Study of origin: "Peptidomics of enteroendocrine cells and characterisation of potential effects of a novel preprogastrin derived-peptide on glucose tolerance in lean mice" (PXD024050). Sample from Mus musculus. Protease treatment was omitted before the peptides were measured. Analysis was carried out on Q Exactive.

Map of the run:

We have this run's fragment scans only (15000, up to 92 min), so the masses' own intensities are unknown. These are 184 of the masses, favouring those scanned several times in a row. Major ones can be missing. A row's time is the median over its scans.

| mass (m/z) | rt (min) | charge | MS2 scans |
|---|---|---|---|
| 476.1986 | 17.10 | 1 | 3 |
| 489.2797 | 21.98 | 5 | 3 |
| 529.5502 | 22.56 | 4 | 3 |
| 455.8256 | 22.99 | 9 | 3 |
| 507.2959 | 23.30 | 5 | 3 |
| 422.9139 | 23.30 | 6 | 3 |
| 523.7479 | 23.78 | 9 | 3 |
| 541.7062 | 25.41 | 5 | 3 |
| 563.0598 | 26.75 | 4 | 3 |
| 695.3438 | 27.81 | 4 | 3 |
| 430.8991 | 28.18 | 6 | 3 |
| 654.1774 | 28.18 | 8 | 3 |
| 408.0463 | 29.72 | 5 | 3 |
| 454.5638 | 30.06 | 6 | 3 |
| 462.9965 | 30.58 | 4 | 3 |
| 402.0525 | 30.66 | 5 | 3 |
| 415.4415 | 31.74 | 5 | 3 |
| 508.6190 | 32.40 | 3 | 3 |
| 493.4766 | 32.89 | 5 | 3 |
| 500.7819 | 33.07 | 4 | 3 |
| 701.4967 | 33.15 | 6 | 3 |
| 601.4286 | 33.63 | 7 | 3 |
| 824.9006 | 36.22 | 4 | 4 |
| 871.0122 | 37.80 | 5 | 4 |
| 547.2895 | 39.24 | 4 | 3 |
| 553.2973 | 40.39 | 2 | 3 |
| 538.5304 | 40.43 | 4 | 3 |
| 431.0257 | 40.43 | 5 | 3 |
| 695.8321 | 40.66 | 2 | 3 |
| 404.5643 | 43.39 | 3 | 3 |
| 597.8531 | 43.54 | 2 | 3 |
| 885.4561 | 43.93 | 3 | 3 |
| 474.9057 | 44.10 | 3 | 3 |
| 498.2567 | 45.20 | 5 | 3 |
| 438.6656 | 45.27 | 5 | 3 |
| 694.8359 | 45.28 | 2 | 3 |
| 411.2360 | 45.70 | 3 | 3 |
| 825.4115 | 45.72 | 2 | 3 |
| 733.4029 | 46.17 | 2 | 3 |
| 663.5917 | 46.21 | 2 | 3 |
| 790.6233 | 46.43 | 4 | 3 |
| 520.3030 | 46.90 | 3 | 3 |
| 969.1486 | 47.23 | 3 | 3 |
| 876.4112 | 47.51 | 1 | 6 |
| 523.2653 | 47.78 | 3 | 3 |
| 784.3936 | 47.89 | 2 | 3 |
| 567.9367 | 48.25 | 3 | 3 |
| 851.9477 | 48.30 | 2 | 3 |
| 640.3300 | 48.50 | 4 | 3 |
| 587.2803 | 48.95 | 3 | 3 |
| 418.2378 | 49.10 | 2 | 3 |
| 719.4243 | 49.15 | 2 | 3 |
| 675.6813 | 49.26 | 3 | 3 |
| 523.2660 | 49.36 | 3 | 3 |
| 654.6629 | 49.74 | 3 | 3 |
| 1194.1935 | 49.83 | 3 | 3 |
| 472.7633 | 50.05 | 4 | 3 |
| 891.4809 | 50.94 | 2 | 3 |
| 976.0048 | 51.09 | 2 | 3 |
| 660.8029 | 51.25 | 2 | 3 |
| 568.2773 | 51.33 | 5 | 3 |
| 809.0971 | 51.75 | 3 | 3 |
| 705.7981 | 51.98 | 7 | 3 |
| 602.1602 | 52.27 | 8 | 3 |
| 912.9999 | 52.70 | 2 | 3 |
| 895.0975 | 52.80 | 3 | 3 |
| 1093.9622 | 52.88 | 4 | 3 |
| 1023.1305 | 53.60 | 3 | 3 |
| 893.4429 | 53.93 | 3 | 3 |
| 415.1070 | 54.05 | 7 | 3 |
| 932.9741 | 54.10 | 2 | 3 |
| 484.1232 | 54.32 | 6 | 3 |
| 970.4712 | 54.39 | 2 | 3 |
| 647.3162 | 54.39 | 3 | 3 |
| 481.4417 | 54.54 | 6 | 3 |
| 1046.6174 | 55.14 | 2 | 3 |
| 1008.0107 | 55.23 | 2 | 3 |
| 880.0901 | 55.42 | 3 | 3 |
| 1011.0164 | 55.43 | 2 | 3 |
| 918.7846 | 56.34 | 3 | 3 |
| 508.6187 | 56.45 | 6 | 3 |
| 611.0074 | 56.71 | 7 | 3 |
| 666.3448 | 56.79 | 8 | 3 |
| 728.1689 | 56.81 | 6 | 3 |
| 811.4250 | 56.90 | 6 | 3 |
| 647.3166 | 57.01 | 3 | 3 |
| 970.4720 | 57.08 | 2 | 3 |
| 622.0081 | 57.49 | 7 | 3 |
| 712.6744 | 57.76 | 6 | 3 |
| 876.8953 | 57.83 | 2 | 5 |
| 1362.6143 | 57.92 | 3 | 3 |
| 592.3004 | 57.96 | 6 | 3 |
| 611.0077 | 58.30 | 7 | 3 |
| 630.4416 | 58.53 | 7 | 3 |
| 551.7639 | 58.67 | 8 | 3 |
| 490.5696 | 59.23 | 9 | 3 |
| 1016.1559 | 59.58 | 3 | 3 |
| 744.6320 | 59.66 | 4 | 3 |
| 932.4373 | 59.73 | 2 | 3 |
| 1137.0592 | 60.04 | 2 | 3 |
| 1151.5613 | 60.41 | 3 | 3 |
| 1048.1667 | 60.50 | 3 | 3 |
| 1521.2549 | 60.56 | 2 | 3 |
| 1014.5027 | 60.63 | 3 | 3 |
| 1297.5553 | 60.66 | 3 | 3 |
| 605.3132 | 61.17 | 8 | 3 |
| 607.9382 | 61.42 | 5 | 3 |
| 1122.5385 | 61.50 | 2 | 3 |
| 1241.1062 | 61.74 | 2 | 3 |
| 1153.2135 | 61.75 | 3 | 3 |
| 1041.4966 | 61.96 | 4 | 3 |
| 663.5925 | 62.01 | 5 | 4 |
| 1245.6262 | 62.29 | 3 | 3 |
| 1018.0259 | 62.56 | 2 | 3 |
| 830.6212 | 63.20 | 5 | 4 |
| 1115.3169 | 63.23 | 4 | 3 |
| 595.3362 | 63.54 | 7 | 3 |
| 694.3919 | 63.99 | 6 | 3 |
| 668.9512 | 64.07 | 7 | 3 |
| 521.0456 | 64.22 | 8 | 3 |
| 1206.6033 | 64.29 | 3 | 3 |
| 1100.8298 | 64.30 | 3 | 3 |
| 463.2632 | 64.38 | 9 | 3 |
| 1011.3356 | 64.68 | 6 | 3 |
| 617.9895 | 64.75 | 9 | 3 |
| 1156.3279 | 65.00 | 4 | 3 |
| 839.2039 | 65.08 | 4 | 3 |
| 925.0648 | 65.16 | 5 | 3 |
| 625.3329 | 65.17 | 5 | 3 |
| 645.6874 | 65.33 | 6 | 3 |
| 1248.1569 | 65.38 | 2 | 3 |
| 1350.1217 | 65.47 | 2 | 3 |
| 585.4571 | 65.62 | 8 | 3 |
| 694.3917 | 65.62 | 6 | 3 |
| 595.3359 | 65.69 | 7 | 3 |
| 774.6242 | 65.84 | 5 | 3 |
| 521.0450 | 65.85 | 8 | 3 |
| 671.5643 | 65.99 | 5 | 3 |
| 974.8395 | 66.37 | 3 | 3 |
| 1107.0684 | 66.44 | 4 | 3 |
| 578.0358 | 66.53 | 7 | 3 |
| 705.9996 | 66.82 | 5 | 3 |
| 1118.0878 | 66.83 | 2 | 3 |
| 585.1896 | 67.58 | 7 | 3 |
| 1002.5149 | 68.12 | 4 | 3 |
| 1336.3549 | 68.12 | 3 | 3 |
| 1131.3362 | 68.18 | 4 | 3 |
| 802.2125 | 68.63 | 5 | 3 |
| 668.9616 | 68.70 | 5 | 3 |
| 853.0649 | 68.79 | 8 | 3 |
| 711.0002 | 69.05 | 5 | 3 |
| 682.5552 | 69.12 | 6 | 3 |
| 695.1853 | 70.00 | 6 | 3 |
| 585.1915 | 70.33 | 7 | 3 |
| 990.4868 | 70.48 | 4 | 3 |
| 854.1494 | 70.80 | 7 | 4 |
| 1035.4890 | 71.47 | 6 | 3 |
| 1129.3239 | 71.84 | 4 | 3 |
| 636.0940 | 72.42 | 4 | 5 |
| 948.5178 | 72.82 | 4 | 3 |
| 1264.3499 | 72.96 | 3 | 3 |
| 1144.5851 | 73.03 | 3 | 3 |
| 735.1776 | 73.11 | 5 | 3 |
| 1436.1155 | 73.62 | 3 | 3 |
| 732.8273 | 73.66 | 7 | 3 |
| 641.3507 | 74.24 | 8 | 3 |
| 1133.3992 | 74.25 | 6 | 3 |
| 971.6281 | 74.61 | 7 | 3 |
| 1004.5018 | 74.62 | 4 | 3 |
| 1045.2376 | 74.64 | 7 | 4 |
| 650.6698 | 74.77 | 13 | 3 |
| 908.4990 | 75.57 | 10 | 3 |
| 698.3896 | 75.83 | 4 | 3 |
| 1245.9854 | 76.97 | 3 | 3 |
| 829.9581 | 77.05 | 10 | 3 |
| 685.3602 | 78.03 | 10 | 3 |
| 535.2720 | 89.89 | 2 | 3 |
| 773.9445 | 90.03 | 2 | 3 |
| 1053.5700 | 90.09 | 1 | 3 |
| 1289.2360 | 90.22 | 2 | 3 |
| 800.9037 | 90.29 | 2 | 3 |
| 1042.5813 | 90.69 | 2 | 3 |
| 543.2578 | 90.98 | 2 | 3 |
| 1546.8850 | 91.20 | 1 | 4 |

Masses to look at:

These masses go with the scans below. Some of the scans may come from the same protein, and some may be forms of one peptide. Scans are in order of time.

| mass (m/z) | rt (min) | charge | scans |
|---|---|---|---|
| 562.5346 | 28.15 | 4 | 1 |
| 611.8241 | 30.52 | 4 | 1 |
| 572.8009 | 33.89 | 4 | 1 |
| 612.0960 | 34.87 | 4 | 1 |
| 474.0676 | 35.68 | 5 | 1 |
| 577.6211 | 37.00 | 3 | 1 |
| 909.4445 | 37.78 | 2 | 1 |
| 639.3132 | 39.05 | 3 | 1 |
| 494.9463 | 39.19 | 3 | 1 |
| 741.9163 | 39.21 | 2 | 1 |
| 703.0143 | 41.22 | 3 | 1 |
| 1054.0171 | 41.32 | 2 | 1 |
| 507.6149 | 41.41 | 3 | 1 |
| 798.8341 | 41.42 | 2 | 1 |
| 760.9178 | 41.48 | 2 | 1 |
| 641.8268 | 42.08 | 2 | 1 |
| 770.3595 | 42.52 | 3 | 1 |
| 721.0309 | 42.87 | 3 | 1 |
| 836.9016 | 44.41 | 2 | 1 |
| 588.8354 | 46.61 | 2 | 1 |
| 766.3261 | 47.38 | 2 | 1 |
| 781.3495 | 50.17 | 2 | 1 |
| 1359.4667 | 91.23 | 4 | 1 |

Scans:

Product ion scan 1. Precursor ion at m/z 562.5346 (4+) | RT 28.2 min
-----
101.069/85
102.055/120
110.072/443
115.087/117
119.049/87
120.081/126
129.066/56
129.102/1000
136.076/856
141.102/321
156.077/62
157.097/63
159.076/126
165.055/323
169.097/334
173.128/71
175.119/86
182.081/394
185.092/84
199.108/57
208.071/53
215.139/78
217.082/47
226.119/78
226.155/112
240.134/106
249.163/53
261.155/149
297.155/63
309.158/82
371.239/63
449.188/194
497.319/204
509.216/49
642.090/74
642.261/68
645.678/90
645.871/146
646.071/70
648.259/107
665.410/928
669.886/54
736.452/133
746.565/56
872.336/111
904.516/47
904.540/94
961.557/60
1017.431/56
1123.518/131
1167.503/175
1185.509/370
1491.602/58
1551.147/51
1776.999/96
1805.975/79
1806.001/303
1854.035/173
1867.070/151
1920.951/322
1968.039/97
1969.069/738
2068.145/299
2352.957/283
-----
Possible peptides:
1. ASPAPSAHTSYSEGPAAPAPKPR [90%]
Ion assignments: 665.41 [y6] | 136.08 [immonium Y] | 110.07 [immonium H] | 1920.95 [y19] | 497.32 [y4] | 736.45 [y7] | 159.08 [b2] | 102.06 [immonium E] | 240.13 [int PAA] | 904.54 [y9] | 175.12 [y1] | 309.16 [b4-H2O] | 226.12 [int GPA] | 297.16 [int GPAA] | 961.56 [y10] | 249.16 [y4++]

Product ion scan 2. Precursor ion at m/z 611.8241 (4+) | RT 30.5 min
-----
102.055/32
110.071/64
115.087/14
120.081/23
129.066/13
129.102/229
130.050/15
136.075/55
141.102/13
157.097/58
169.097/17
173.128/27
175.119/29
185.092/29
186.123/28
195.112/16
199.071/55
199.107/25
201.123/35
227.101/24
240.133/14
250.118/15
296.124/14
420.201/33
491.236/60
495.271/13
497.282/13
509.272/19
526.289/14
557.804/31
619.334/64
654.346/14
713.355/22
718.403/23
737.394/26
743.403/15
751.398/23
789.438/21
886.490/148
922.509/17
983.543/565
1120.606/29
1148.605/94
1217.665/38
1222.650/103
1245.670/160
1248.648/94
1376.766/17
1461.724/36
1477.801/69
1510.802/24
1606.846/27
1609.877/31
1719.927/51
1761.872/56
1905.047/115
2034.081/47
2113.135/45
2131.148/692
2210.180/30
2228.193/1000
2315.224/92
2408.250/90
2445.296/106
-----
Possible peptides:
1. [+42.0106]-SSPPEGKLETKAGHPPAVKAGGMR [99%]
Ion assignments: 2228.19 [y22] | 2131.15 [y21] | 983.54 [y10] | 886.49 [y9] | 1905.05 [y19] | 2315.22 [y23] | 1477.80 [y15] | 110.07 [immonium H] | 619.33 [y6] | 491.24 [y5] | 157.10 [int SP-CO] | 199.07 [b2-H2O] | 1719.93 [y17] | 2034.08 [y20] | 2113.14 [y21-H2O] | 1461.72 [b14] | 420.20 [y4] | 102.06 [a1] | 557.80 [y22++++] | 2210.18 [y22-H2O] | 185.09 [int SP] | 175.12 [y1] | 1120.61 [y11] | 186.12 [int GK] | 1606.85 [y16] | 199.11 [int PE-CO] | 227.10 [int PE] | 718.40 [y7] | 789.44 [y8] | 509.27 [int PPEGK] | 1376.77 [y14] | 169.10 [int PA] | 195.11 [int PP] | 130.05 [b1] | 743.40 [y22+++] | 654.35 [int PEGKLE] | 296.12 [b3-H2O] | 141.10 [int PA-CO] | 129.07 [int AG]

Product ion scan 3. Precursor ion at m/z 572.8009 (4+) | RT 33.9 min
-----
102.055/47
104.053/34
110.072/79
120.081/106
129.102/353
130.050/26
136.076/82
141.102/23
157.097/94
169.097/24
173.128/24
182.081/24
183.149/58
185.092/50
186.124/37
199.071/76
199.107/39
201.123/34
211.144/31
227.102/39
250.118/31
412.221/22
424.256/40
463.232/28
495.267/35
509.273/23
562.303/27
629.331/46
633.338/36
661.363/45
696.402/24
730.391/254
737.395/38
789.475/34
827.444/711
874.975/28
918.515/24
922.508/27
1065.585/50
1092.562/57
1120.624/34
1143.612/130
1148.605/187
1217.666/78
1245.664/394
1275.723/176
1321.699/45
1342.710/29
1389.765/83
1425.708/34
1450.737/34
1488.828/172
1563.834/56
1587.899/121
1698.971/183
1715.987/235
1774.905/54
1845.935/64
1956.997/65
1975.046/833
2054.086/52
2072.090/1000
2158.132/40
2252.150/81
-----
Against scan 2, this peptide measures about 156.09 Da lighter. The peaks in common include scan 2's b1. Moved by the same mass: that scan's y6 to 463.23 (y5 here), y7 to 562.30 (y6 here), y8 to 633.34 (y7 here), y9 to 730.39 (y8 here), y10 to 827.44 (y9 here).
Possible peptides:
1. [+42.0106]-SSPPEGKLETKAGHPPAVKAGGM [99%]
Ion assignments: 2072.09 [y21] | 1975.05 [y20] | 827.44 [y9] | 730.39 [y8] | 157.10 [int SP-CO] | 110.07 [immonium H] | 199.07 [b2-H2O] | 1092.56 [y12] | 1563.83 [y16] | 2054.09 [y21-H2O] | 185.09 [int SP] | 102.06 [a1] | 1321.70 [y14] | 661.36 [y14++] | 199.11 [int PE-CO] | 227.10 [int PE] | 186.12 [int GK] | 633.34 [y7] | 104.05 [immonium M] | 1450.74 [y15] | 463.23 [y5] | 874.98 [y18++] | 562.30 [y6] | 130.05 [b1] | 169.10 [int PA] | 509.27 [int PPEGK] | 141.10 [int PA-CO] | 412.22 [int PEGK]

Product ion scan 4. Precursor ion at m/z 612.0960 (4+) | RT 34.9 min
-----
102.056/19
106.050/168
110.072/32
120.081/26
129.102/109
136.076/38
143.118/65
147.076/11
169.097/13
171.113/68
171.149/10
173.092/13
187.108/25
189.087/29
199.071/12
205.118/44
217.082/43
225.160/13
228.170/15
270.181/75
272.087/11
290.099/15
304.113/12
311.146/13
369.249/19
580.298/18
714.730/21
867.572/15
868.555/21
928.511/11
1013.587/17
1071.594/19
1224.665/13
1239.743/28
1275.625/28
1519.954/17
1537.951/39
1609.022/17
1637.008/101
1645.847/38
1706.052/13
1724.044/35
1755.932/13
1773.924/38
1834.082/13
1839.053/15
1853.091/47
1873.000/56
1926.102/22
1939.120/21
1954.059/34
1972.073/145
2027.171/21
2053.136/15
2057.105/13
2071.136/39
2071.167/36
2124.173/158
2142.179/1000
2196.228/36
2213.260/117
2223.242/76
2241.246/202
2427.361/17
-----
Possible peptides:
1. AVVVKKIETRDGKLVSESSDVVS [99%]
Ion assignments: 2142.18 [b20] | 2241.25 [b21] | 106.05 [y1] | 2124.17 [b20-H2O] | 2213.26 [a21] | 1637.01 [b15] | 2223.24 [b21-H2O] | 270.18 [b3] | 171.11 [b2] | 143.12 [a2] | 1853.09 [b17] | 205.12 [y2] | 217.08 [int SE] | 1537.95 [b14] | 1724.04 [b16] | 189.09 [int SE-CO] | 1239.74 [b11] | 187.11 [y2-H2O] | 2027.17 [b19] | 714.73 [b20+++] | 369.25 [b4] | 102.06 [immonium E] | 1071.59 [b20++] | 1519.95 [b14-H2O] | 1609.02 [a15] | 867.57 [b8] | 228.17 [int VK] | 290.10 [int SSD] | 1706.05 [b16-H2O] | 199.07 [int SE-H2O] | 304.11 [int SES] | 272.09 [int SSD-H2O]

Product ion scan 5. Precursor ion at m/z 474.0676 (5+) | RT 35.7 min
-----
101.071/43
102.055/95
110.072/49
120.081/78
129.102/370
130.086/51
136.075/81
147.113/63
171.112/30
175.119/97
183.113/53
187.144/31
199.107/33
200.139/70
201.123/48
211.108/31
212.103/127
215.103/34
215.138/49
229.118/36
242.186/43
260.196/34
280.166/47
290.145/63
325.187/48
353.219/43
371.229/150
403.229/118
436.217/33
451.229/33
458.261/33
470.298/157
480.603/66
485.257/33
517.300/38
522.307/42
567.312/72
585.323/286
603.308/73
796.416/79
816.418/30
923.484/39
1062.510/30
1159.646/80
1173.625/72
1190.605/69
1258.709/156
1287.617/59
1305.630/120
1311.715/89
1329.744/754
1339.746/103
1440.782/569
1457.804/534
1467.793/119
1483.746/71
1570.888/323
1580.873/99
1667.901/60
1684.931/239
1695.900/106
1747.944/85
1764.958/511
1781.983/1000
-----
Possible peptides:
1. KLEVDPNIQAVRTQEKEQIK [99%]
Ion assignments: 1781.98 [y15] | 1329.74 [y11] | 1440.78 [y12-NH3] | 1457.80 [y12] | 1764.96 [y15-NH3] | 129.10 [y1-H2O] | 1570.89 [y13] | 585.32 [b5] | 1684.93 [y14] | 470.30 [b4] | 1258.71 [y10] | 371.23 [b3] | 212.10 [int PN] | 102.06 [immonium E] | 1159.65 [y9] | 796.42 [b7] | 567.31 [b5-H2O] | 147.11 [y1] | 1667.90 [y14-NH3] | 130.09 [y1-NH3] | 201.12 [int EV-CO] | 325.19 [int PNI] | 353.22 [b3-H2O] | 242.19 [b2] | 101.07 [immonium Q] | 517.30 [y4] | 229.12 [int EV] | 215.10 [int VD] | 260.20 [y2] | 211.11 [int EV-H2O] | 171.11 [int AV]

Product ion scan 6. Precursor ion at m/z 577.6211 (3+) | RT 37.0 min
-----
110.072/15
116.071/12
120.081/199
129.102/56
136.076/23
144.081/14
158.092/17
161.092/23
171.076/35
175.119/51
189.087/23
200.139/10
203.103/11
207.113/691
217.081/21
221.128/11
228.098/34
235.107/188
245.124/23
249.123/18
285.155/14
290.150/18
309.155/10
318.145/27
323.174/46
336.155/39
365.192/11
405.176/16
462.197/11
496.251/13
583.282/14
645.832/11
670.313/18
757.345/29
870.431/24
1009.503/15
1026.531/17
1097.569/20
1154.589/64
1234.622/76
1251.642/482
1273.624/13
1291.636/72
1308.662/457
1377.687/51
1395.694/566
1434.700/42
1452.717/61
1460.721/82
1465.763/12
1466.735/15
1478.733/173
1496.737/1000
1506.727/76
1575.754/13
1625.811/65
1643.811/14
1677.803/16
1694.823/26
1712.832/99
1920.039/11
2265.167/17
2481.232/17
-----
Possible peptides:
1. SFTSGPGARISSSSFSR [99%]
Ion assignments: 1496.74 [y15] | 207.11 [a2] | 1395.69 [y14] | 1251.64 [y12] | 1308.66 [y13] | 120.08 [immonium F] | 235.11 [b2] | 1478.73 [y15-H2O] | 1234.62 [y12-NH3] | 1291.64 [y13-NH3] | 1625.81 [y16-H2O] | 1154.59 [y11] | 1377.69 [y14-H2O] | 175.12 [y1] | 336.16 [b3] | 171.08 [int TS-H2O] | 757.35 [y7] | 318.15 [b3-H2O] | 870.43 [y8] | 245.12 [y2-NH3] | 189.09 [int TS] | 161.09 [int TS-CO] | 1097.57 [y10] | 249.12 [int FT] | 670.31 [y6] | 1026.53 [y9] | 158.09 [y1-NH3] | 405.18 [b4-H2O] | 1009.50 [y9-NH3] | 1643.81 [y16] | 583.28 [y5] | 496.25 [y4] | 221.13 [int FT-CO] | 462.20 [b5-H2O] | 645.83 [y13-H2O++]

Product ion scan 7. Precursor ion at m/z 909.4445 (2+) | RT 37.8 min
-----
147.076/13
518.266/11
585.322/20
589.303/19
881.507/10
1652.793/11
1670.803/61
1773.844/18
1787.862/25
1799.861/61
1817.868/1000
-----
Possible peptides:
1. SSRSFTSGPGARISSSSF [60%]
Ion assignments: 1817.87 [prec] | 147.08 [a2] | 1652.79 [b17]

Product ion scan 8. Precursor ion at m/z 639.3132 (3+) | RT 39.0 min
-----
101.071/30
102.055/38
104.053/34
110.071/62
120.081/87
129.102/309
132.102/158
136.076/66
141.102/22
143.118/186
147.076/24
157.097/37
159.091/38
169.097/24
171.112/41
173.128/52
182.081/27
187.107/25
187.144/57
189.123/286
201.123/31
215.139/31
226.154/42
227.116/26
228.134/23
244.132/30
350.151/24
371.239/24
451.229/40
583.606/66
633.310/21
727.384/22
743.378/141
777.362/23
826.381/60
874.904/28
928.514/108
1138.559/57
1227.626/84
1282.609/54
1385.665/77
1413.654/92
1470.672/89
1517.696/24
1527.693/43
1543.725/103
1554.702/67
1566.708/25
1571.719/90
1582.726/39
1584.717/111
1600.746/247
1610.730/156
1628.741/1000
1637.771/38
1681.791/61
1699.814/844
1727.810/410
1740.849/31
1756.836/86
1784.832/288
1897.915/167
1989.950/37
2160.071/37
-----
Possible peptides:
1. SRVGSSSSSFRGSMGTGVGL [90%]
Ion assignments: 1628.74 [b17] | 1699.81 [a18] | 1727.81 [b18] | 129.10 [int VG-CO] | 1784.83 [b19] | 189.12 [y2] | 1600.75 [a17] | 132.10 [y1] | 1610.73 [b17-H2O] | 1543.73 [a16] | 1413.65 [b14] | 1571.72 [b16] | 1470.67 [b15] | 120.08 [immonium F] | 1756.84 [a19] | 1385.67 [a14] | 1554.70 [b16-NH3] | 1138.56 [b11] | 1282.61 [b13] | 171.11 [y2-H2O] | 157.10 [int VG] | 104.05 [immonium M] | 244.13 [b5++] | 227.12 [b2-NH3] | 777.36 [b16-H2O++] | 633.31 [prec-H2O+++]

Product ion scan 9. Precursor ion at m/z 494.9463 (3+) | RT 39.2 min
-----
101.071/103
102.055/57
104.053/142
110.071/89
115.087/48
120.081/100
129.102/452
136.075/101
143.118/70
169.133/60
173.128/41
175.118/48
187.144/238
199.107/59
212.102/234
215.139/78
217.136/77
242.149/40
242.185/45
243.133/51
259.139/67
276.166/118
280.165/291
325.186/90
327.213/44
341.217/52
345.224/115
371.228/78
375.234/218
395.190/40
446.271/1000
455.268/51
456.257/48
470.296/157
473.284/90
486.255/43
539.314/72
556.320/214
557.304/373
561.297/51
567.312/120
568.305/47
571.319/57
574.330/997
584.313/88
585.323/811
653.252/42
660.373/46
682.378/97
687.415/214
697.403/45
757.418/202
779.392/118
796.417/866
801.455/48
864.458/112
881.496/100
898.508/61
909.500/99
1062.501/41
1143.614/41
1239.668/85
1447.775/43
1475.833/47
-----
Relative to scan 5, this peptide measures about 883.48 Da lighter. Shared peaks include scan 5's b2, b3, b4, b5 and b7. Shifted by that mass: scan 5's y9 to 276.17 (y2 here), y10 to 375.23 (y3 here), y11 to 446.27 (y4 here), y12 to 574.33 (y5 here), y13 to 687.42 (y6 here).
Possible peptides:
1. KLEVDPNIQAVRT [99%]
Ion assignments: 446.27 [y4] | 574.33 [y5] | 796.42 [b7] | 585.32 [b5] | 557.30 [y5-NH3] | 212.10 [int PN] | 375.23 [y3] | 556.32 [y5-H2O] | 687.42 [y6] | 470.30 [b4] | 567.31 [b5-H2O] | 276.17 [y2] | 779.39 [b7-NH3] | 101.07 [immonium Q] | 909.50 [b8] | 682.38 [b6] | 325.19 [int PNI] | 371.23 [b3] | 215.14 [int LE-CO] | 259.14 [y2-NH3] | 898.51 [y8] | 102.06 [y1-H2O] | 455.27 [int QAVR] | 243.13 [int LE] | 801.46 [y7] | 242.19 [b2] | 327.21 [int AVR] | 242.15 [int IQ]

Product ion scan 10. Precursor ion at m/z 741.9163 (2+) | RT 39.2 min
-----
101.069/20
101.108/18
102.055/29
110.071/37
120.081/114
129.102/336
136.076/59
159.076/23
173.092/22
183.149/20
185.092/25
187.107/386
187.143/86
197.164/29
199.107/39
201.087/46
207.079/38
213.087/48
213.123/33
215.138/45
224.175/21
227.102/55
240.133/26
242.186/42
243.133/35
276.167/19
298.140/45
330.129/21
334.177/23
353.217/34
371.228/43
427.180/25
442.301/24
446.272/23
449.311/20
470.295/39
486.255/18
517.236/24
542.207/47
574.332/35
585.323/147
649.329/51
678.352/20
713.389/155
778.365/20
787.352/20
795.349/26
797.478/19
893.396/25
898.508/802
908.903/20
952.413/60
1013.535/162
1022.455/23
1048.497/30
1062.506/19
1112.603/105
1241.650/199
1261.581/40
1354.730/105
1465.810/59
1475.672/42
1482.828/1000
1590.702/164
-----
Same neutral mass as scan 9, in a different charge state and at about the same time. Recurring here: scan 9's b2, b3, b4, b5, y2, y4, y5 and y8.
Possible peptides:
1. KLEVDPNIQAVRT [99%]
Ion assignments: 1482.83 [prec] | 898.51 [y8] | 1241.65 [y11] | 1013.54 [y9] | 585.32 [b5] | 1112.60 [y10] | 1354.73 [y12] | 371.23 [b3] | 242.19 [b2] | 470.30 [b4] | 574.33 [y5] | 353.22 [b3-H2O] | 102.06 [y1-H2O] | 442.30 [a4] | 446.27 [y4] | 224.18 [b2-H2O] | 276.17 [y2] | 101.11 [a1]

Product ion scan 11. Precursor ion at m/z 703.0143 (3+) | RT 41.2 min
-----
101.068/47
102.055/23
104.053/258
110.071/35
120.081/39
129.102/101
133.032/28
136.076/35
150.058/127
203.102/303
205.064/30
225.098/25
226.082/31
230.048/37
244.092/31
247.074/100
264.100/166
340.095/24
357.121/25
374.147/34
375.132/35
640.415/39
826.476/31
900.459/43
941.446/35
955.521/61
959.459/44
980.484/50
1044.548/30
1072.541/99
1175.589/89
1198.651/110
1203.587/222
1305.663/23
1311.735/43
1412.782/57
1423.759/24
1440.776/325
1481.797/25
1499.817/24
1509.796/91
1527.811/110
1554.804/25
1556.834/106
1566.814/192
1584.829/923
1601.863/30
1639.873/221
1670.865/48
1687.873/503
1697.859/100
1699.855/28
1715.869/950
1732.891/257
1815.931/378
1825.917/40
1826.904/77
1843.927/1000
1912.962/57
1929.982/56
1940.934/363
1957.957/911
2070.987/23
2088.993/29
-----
Possible peptides:
1. RKLLEGEESRLESGMQNM [99%]
Ion assignments: 1843.93 [b16] | 1715.87 [b15] | 1584.83 [b14] | 1957.96 [b17] | 1687.87 [a15] | 1815.93 [a16] | 1940.93 [b17-NH3] | 1440.78 [b12] | 104.05 [immonium M] | 1566.81 [b14-H2O] | 264.10 [y2] | 150.06 [y1] | 1527.81 [b13] | 1198.65 [b10] | 1556.83 [a14] | 247.07 [y2-NH3] | 1697.86 [b15-H2O] | 1509.80 [b13-H2O] | 1826.90 [b16-NH3] | 955.52 [b8] | 1412.78 [a12] | 1929.98 [a17] | 1311.74 [b11] | 1825.92 [b16-H2O] | 640.42 [b5] | 375.13 [y3-NH3] | 374.15 [y3-H2O] | 826.48 [b7] | 1499.82 [a13] | 1423.76 [b12-NH3] | 102.06 [immonium E]

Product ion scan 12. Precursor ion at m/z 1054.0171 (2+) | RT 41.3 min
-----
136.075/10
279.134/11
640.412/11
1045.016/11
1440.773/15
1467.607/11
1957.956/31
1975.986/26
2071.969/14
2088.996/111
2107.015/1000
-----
Same neutral mass as scan 11, in a different charge state and at about the same time. The peaks in common include scan 11's b5, b12 and b17.
Possible peptides:
1. RKLLEGEESRLESGMQNM [60%]
Ion assignments: 2107.02 [prec] | 1957.96 [b17] | 1440.77 [b12] | 1467.61 [y13] | 640.41 [b5] | 1045.02 [prec-H2O++]

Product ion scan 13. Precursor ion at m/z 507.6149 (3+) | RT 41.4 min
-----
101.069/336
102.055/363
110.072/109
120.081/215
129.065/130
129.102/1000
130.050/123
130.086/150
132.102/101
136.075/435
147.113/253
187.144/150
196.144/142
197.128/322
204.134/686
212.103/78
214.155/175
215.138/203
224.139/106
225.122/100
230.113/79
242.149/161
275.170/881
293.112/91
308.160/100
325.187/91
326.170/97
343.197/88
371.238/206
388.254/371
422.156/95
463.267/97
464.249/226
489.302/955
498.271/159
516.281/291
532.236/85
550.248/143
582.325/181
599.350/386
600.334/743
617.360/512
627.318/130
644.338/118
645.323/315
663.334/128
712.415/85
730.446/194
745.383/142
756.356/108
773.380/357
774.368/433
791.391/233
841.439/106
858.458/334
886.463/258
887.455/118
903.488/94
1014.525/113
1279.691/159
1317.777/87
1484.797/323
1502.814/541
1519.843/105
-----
Possible peptides:
1. QIKYEELQTLAGK [99%]
Ion assignments: 129.10 [y1-H2O] | 489.30 [y5] | 275.17 [y3] | 600.33 [y6-NH3] | 204.13 [y2] | 617.36 [y6] | 136.08 [immonium Y] | 774.37 [b6-NH3] | 599.35 [y6-H2O] | 388.25 [y4] | 102.06 [immonium E] | 773.38 [b6-H2O] | 197.13 [int TL-H2O] | 645.32 [b5-NH3] | 516.28 [b4-NH3] | 886.46 [b7-H2O] | 147.11 [y1] | 791.39 [b6] | 215.14 [int TL] | 730.45 [y7] | 214.16 [a2] | 242.15 [b2] | 1279.69 [y11] | 130.09 [y1-NH3] | 187.14 [int TL-CO] | 550.25 [int KYEE] | 129.07 [int AG] | 887.46 [b7-NH3] | 644.34 [b5-H2O] | 1014.53 [b8-H2O] | 224.14 [b2-H2O] | 225.12 [b2-NH3] | 422.16 [int YEE] | 325.19 [int LQT-H2O] | 293.11 [int YE] | 343.20 [int LQT] | 230.11 [int QT] | 212.10 [int QT-H2O]

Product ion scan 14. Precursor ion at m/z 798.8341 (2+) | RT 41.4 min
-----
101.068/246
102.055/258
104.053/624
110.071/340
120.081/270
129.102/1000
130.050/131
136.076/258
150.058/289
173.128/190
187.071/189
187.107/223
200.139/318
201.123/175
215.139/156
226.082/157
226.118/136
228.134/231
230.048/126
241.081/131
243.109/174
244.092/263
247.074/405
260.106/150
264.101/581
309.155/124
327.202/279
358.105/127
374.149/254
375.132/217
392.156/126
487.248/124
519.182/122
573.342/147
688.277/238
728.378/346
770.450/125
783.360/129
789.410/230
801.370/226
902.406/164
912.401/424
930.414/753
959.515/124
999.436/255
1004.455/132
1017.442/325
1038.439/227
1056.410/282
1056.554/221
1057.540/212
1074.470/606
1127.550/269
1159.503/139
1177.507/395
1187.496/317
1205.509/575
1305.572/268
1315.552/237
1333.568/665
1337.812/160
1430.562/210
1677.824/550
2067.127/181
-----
Compared with scan 11, the neutral mass is about 510.37 Da lighter. Shared peaks include that scan's y1 and y2. Moved by the same mass: scan 11's b11 to 801.37 (b7 here), b12 to 930.41 (b8 here), b13 to 1017.44 (b9 here), b14 to 1074.47 (b10 here), b15 to 1205.51 (b11 here).
Possible peptides:
1. EGEESRLESGMQNM [95%]
Ion assignments: 930.41 [b8] | 1333.57 [b12] | 104.05 [immonium M] | 1074.47 [b10] | 264.10 [y2] | 1205.51 [b11] | 912.40 [b8-H2O] | 247.07 [y2-NH3] | 1177.51 [a11] | 1017.44 [b9] | 1187.50 [b11-H2O] | 150.06 [y1] | 1305.57 [a12] | 102.06 [a1] | 999.44 [b9-H2O] | 374.15 [y3-H2O] | 1315.55 [b12-H2O] | 801.37 [b7] | 375.13 [y3-NH3] | 187.07 [b2] | 243.11 [int QN] | 260.11 [int MQ] | 783.36 [b7-H2O] | 392.16 [y3]

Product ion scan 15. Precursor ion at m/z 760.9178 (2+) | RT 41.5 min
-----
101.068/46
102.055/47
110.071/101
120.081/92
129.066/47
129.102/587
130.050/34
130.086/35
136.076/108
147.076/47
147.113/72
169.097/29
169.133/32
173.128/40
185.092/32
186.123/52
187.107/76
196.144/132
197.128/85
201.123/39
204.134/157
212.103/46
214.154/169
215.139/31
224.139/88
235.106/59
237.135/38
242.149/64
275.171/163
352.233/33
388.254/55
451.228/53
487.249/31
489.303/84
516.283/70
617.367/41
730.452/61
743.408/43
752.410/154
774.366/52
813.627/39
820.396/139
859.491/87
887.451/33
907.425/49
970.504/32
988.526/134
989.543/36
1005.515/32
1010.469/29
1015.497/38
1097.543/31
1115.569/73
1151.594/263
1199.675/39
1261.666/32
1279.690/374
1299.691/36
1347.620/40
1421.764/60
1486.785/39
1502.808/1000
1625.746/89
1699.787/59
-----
Same neutral mass as scan 13, at another charge and at about the same time. Shared peaks include that scan's y1, y2, y3, y4, y5, y6, y7 and y11.
Possible peptides:
1. QIKYEELQTLAGK [99%]
Ion assignments: 129.10 [y1-H2O] | 1279.69 [y11] | 1151.59 [y10] | 214.15 [a2] | 275.17 [y3] | 204.13 [y2] | 752.41 [prec-NH3++] | 988.53 [y9] | 136.08 [immonium Y] | 224.14 [b2-H2O] | 859.49 [y8] | 197.13 [int TL-H2O] | 489.30 [y5] | 187.11 [y2-NH3] | 1115.57 [b9-H2O] | 147.11 [y1] | 516.28 [b4-NH3] | 242.15 [b2] | 730.45 [y7] | 388.25 [y4] | 774.37 [b6-NH3] | 186.12 [y2-H2O] | 102.06 [immonium E] | 129.07 [int AG] | 617.37 [y6] | 1299.69 [b11-H2O] | 130.09 [y1-NH3] | 887.45 [b7-NH3] | 352.23 [b3-H2O] | 1261.67 [y11-H2O] | 215.14 [int TL]

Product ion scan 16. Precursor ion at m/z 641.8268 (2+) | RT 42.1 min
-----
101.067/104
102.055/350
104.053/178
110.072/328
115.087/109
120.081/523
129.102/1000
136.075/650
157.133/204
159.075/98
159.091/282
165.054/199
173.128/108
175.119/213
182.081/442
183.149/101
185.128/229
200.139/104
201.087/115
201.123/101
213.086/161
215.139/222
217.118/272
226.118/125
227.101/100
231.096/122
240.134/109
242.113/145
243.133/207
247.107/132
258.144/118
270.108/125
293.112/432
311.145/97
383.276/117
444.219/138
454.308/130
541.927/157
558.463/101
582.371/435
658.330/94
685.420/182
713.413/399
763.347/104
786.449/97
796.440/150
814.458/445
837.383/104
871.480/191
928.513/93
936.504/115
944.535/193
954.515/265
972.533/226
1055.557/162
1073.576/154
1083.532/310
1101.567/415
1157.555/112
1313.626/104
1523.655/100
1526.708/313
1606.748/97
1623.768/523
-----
Possible peptides:
1. RILAQMTGTEY [99%]
Ion assignments: 136.08 [immonium Y] | 814.46 [b7] | 182.08 [y1] | 582.37 [b5] | 293.11 [y2-H2O] | 1101.57 [b10] | 713.41 [b6] | 102.06 [immonium E] | 954.52 [b9-H2O] | 972.53 [b9] | 944.54 [a9] | 871.48 [b8] | 685.42 [a6] | 104.05 [immonium M] | 1073.58 [a10] | 454.31 [b4] | 383.28 [b3]

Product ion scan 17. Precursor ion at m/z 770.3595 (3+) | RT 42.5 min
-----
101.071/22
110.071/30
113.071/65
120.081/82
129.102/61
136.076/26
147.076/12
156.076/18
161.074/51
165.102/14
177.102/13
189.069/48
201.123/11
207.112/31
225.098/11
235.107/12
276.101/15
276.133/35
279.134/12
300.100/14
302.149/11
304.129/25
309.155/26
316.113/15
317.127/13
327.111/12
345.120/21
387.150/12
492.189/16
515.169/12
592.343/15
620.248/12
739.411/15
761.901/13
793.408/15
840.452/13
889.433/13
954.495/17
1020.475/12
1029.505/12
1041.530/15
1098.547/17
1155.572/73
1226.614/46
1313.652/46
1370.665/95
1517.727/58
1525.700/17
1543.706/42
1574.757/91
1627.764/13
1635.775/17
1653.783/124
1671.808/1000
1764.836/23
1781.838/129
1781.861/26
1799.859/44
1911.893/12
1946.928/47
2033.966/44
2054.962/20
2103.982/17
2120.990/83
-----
Possible peptides:
1. GMSSFQPGFGSAGGSNTFSRTTK [99%]
Ion assignments: 1671.81 [y17] | 1653.78 [y17-H2O] | 1370.67 [y14] | 1574.76 [y16] | 2120.99 [y21] | 120.08 [immonium F] | 1155.57 [y11] | 129.10 [y1-H2O] | 1517.73 [y15] | 161.07 [a2] | 189.07 [b2] | 1946.93 [y19] | 1226.61 [y12] | 1313.65 [y13] | 1799.86 [y18] | 2033.97 [y20] | 276.13 [int FQ] | 207.11 [int SF-CO] | 1781.86 [y18-H2O] | 101.07 [immonium Q] | 345.12 [b4-H2O] | 954.50 [y8] | 2103.98 [y21-NH3] | 1098.55 [y10] | 492.19 [b5-H2O] | 739.41 [y6] | 1041.53 [y9] | 276.10 [b3] | 592.34 [y5] | 840.45 [y7] | 235.11 [int SF] | 620.25 [b6-H2O] | 302.15 [int PGF]

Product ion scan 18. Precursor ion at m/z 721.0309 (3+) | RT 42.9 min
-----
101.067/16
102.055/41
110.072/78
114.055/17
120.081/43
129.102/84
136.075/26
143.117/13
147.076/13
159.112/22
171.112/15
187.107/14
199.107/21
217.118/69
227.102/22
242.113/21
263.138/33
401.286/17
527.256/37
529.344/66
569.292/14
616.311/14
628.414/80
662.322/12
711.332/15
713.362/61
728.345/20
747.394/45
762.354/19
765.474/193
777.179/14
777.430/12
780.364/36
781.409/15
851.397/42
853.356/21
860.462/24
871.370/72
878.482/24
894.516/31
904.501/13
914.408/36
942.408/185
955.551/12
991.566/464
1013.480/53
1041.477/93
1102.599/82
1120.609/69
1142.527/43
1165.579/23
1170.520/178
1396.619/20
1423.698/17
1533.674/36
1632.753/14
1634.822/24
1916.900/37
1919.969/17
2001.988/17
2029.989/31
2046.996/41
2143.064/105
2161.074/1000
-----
Possible peptides:
1. [+42.0106]-AQERPSC[+57.0215]AVEPEHVQRLL [99%]
Ion assignments: 2161.07 [prec] | 991.57 [y8] | 765.47 [y6] | 942.41 [b8] | 1170.52 [b10] | 1041.48 [b9] | 1102.60 [y9-H2O] | 628.41 [y5] | 110.07 [immonium H] | 871.37 [b7] | 1120.61 [y9] | 529.34 [y4] | 1013.48 [a9] | 1142.53 [a10] | 102.06 [immonium E] | 1916.90 [b16] | 527.26 [b4] | 914.41 [a8] | 1533.67 [b13] | 894.52 [y7] | 2029.99 [b17] | 1634.82 [y14] | 227.10 [int EP] | 199.11 [int EP-CO] | 242.11 [b2] | 853.36 [b7-H2O] | 1396.62 [b12] | 114.06 [b1] | 1919.97 [y16] | 401.29 [y3] | 2001.99 [a17] | 171.11 [int AV] | 1632.75 [b14] | 143.12 [int AV-CO]

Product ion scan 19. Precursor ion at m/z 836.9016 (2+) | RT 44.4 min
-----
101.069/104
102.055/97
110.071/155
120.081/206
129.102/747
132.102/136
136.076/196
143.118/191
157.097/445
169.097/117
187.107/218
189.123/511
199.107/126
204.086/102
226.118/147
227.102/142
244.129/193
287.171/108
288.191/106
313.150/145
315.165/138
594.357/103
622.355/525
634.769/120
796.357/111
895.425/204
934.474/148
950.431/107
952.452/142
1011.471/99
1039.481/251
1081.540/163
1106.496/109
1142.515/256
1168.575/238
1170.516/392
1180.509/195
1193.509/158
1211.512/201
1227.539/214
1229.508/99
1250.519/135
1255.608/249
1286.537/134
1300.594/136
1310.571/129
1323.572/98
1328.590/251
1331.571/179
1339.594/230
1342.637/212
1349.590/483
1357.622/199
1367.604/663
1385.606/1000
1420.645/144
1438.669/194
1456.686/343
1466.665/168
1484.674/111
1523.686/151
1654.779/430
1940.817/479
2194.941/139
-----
Compared with scan 8, this peptide measures about 243.13 Da lighter. The peaks in common include that scan's y1 and y2. Shifted by that mass: that scan's b11 to 895.43 (b9 here), b13 to 1039.48 (b11 here), b14 to 1170.52 (b12 here), b15 to 1227.54 (b13 here), b16 to 1328.59 (b14 here).
Possible peptides:
1. VGSSSSSFRGSMGTGVGL [99%]
Ion assignments: 1385.61 [b15] | 129.10 [a2] | 1367.60 [b15-H2O] | 189.12 [y2] | 157.10 [b2] | 1170.52 [b12] | 1456.69 [a16] | 1039.48 [b11] | 1328.59 [b14] | 1255.61 [y13] | 1168.58 [y12] | 1227.54 [b13] | 1342.64 [y14] | 120.08 [immonium F] | 895.43 [b9] | 1357.62 [a15] | 244.13 [b3] | 1466.67 [b16-H2O] | 1081.54 [y11] | 1523.69 [b17-H2O] | 934.47 [y10] | 226.12 [b3-H2O] | 313.15 [b4-H2O] | 952.45 [b10] | 315.17 [int GTGV] | 132.10 [y1] | 1300.59 [a14] | 1310.57 [b14-H2O] | 1484.67 [b16] | 288.19 [y3]

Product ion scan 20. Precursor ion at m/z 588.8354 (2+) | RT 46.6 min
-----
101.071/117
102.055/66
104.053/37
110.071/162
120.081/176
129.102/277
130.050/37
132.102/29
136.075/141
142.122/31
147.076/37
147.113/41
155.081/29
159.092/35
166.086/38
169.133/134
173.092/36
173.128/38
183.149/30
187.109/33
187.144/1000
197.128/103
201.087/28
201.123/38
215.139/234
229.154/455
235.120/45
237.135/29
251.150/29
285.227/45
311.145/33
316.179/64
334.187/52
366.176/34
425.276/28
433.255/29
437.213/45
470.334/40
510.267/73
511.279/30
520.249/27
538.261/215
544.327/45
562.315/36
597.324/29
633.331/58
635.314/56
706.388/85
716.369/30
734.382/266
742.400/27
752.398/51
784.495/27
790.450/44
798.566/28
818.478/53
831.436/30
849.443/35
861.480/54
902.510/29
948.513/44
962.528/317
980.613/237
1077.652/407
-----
Possible peptides:
1. TITAEVHPVPL [99%]
Ion assignments: 187.14 [a2] | 229.15 [y2] | 962.53 [y9] | 734.38 [b7-H2O] | 215.14 [b2] | 110.07 [immonium H] | 197.13 [b2-H2O] | 102.06 [immonium E] | 861.48 [y8] | 334.19 [int VHP] | 752.40 [b7] | 437.21 [int AEVH] | 235.12 [int HP] | 790.45 [y7] | 948.51 [b9] | 173.09 [int TA] | 849.44 [b8] | 366.18 [int EVH] | 831.44 [b8-H2O] | 597.32 [b6-H2O] | 132.10 [y1] | 237.14 [int VH] | 433.26 [int VHPV] | 155.08 [int TA-H2O] | 201.09 [int AE] | 425.28 [y4]

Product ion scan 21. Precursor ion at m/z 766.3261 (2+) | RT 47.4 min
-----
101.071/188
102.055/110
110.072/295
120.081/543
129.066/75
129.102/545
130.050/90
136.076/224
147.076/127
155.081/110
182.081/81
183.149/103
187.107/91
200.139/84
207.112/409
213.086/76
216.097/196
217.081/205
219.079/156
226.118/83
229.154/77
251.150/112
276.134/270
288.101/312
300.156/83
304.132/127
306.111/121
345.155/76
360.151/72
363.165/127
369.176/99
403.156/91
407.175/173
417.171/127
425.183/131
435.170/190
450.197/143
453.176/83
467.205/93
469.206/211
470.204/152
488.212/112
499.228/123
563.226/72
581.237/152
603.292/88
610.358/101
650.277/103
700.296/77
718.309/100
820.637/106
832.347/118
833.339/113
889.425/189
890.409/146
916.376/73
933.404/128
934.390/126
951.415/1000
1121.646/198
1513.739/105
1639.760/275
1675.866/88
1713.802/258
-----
Possible peptides:
1. MSSFQPGFGSAGGSNT [90%]
Ion assignments: 951.42 [y11] | 120.08 [immonium F] | 288.10 [b3-H2O] | 217.08 [y2-NH3] | 216.10 [y2-H2O] | 435.17 [b4-H2O] | 101.07 [immonium Q] | 219.08 [b2] | 581.24 [b5] | 450.20 [int SSFQ] | 425.18 [a4] | 933.40 [y11-H2O] | 363.17 [int SFQ] | 417.17 [y5-H2O] | 934.39 [y11-NH3] | 306.11 [b3] | 488.21 [y6-H2O] | 102.06 [y1-H2O] | 650.28 [y8] | 453.18 [b4] | 345.16 [int SFQ-H2O] | 360.15 [y4-H2O] | 563.23 [b5-H2O]

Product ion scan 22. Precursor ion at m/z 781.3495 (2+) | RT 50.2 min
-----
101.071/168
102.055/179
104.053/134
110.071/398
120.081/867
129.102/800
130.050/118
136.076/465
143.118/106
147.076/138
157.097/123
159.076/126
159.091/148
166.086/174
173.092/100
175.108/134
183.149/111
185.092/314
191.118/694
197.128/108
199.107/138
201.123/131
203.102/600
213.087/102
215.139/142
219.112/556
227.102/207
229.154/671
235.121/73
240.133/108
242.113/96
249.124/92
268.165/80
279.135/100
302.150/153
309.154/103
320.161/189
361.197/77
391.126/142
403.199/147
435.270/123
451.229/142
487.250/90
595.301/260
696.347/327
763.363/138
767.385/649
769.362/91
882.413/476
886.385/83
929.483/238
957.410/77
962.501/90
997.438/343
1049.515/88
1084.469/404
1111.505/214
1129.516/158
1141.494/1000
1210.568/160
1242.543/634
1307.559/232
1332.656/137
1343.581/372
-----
Possible peptides:
1. AFTTGSDDATC[+57.0215]RLF [99%]
Ion assignments: 1141.49 [y10] | 120.08 [immonium F] | 191.12 [a2] | 767.39 [y6] | 1242.54 [y11] | 203.10 [int TT] | 219.11 [b2] | 882.41 [y7] | 1084.47 [y9] | 1343.58 [y12] | 997.44 [y8] | 696.35 [y5] | 185.09 [int TT-H2O] | 595.30 [y4] | 320.16 [b3] | 166.09 [y1] | 302.15 [b3-H2O] | 403.20 [b4-H2O] | 175.11 [int TT-CO] | 159.08 [int TG] | 435.27 [y3] | 173.09 [int AT] | 249.12 [int FT]

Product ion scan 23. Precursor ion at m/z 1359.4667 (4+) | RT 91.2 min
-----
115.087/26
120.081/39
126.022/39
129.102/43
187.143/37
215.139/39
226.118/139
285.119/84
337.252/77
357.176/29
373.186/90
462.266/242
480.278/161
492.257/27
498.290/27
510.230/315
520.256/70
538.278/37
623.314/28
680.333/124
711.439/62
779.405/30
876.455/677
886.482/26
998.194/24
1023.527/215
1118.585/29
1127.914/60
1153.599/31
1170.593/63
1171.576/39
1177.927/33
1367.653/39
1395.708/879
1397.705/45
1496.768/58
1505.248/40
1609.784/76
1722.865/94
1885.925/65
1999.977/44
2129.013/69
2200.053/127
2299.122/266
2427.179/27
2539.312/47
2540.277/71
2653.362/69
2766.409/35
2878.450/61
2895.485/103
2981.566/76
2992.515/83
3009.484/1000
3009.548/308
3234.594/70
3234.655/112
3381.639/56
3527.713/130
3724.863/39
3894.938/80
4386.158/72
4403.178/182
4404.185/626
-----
Possible peptides: no confident match

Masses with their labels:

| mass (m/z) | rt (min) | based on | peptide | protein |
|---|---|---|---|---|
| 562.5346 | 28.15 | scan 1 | ASPAPSAHTSYSEGPAAPAPKPR | Ldb3 |
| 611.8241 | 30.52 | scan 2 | [+42.0106]-SSPPEGKLETKAGHPPAVKAGGMR | Dap |
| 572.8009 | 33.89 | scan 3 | [+42.0106]-SSPPEGKLETKAGHPPAVKAGGM | Dap |
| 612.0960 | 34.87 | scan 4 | AVVVKKIETRDGKLVSESSDVVS | Krt8 (or a close relative) |
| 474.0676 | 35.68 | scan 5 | KLEVDPNIQAVRTQEKEQIK | Krt8 (or a close relative) |
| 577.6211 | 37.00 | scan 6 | SFTSGPGARISSSSFSR | Krt8 (or a close relative) |
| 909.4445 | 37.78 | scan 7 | SSRSFTSGPGARISSSSF (uncertain) | Krt8 (or a close relative), if the peptide is right |
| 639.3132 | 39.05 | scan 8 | SRVGSSSSSFRGSMGTGVGL | Krt8 (or a close relative) |
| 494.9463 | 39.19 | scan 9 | KLEVDPNIQAVRT | Krt8 (or a close relative) |
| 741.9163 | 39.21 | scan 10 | KLEVDPNIQAVRT | Krt8 (or a close relative) |
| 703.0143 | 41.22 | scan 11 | RKLLEGEESRLESGMQNM | Krt8 (or a close relative) |
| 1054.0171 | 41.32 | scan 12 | RKLLEGEESRLESGMQNM (uncertain) | Krt8 (or a close relative), if the peptide is right |
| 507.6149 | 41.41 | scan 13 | QIKYEELQTLAGK | Krt8 (or a close relative) |
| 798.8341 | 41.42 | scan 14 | EGEESRLESGMQNM | Krt8 (or a close relative) |
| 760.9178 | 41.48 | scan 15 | QIKYEELQTLAGK | Krt8 (or a close relative) |
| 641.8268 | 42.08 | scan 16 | RILAQMTGTEY | Ldb3 |
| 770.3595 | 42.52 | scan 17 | GMSSFQPGFGSAGGSNTFSRTTK | Krt8 (or a close relative) |
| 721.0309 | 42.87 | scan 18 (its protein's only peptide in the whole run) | [+42.0106]-AQERPSC[+57.0215]AVEPEHVQRLL | Cda (rests on one peptide) |
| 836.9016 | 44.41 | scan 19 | VGSSSSSFRGSMGTGVGL | Krt8 (or a close relative) |
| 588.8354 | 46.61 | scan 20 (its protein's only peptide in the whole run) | TITAEVHPVPL | Ush1c (rests on one peptide) |
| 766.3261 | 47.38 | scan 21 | MSSFQPGFGSAGGSNT | Krt8 (or a close relative) |
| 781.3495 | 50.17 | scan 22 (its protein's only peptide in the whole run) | AFTTGSDDATC[+57.0215]RLF | Gnb2 (rests on one peptide) |
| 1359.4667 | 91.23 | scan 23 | unknown | - |

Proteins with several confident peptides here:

- Scans 1 and 16: 2 peptides of LIM domain-binding protein 3 (Ldb3, Q9JKS4). These scans cover residues 273-283 and 370-392 of its 723 residues.
- Scans 2 and 3: 2 peptides of Death-associated protein 1 (Dap, Q91XC8). These scans cover residues 2-25 of its 102 residues.
- Scans 4, 5, 6, 8, 9, 10, 11, 13, 14, 15, 17, 19 and 21: 11 peptides of Keratin, type II cytoskeletal 8 (Krt8, P11679). These scans cover residues 24-58, 83-102, 289-301, 398-415 and 444-489 of its 490 residues. Scans 7 and 12 may belong here too.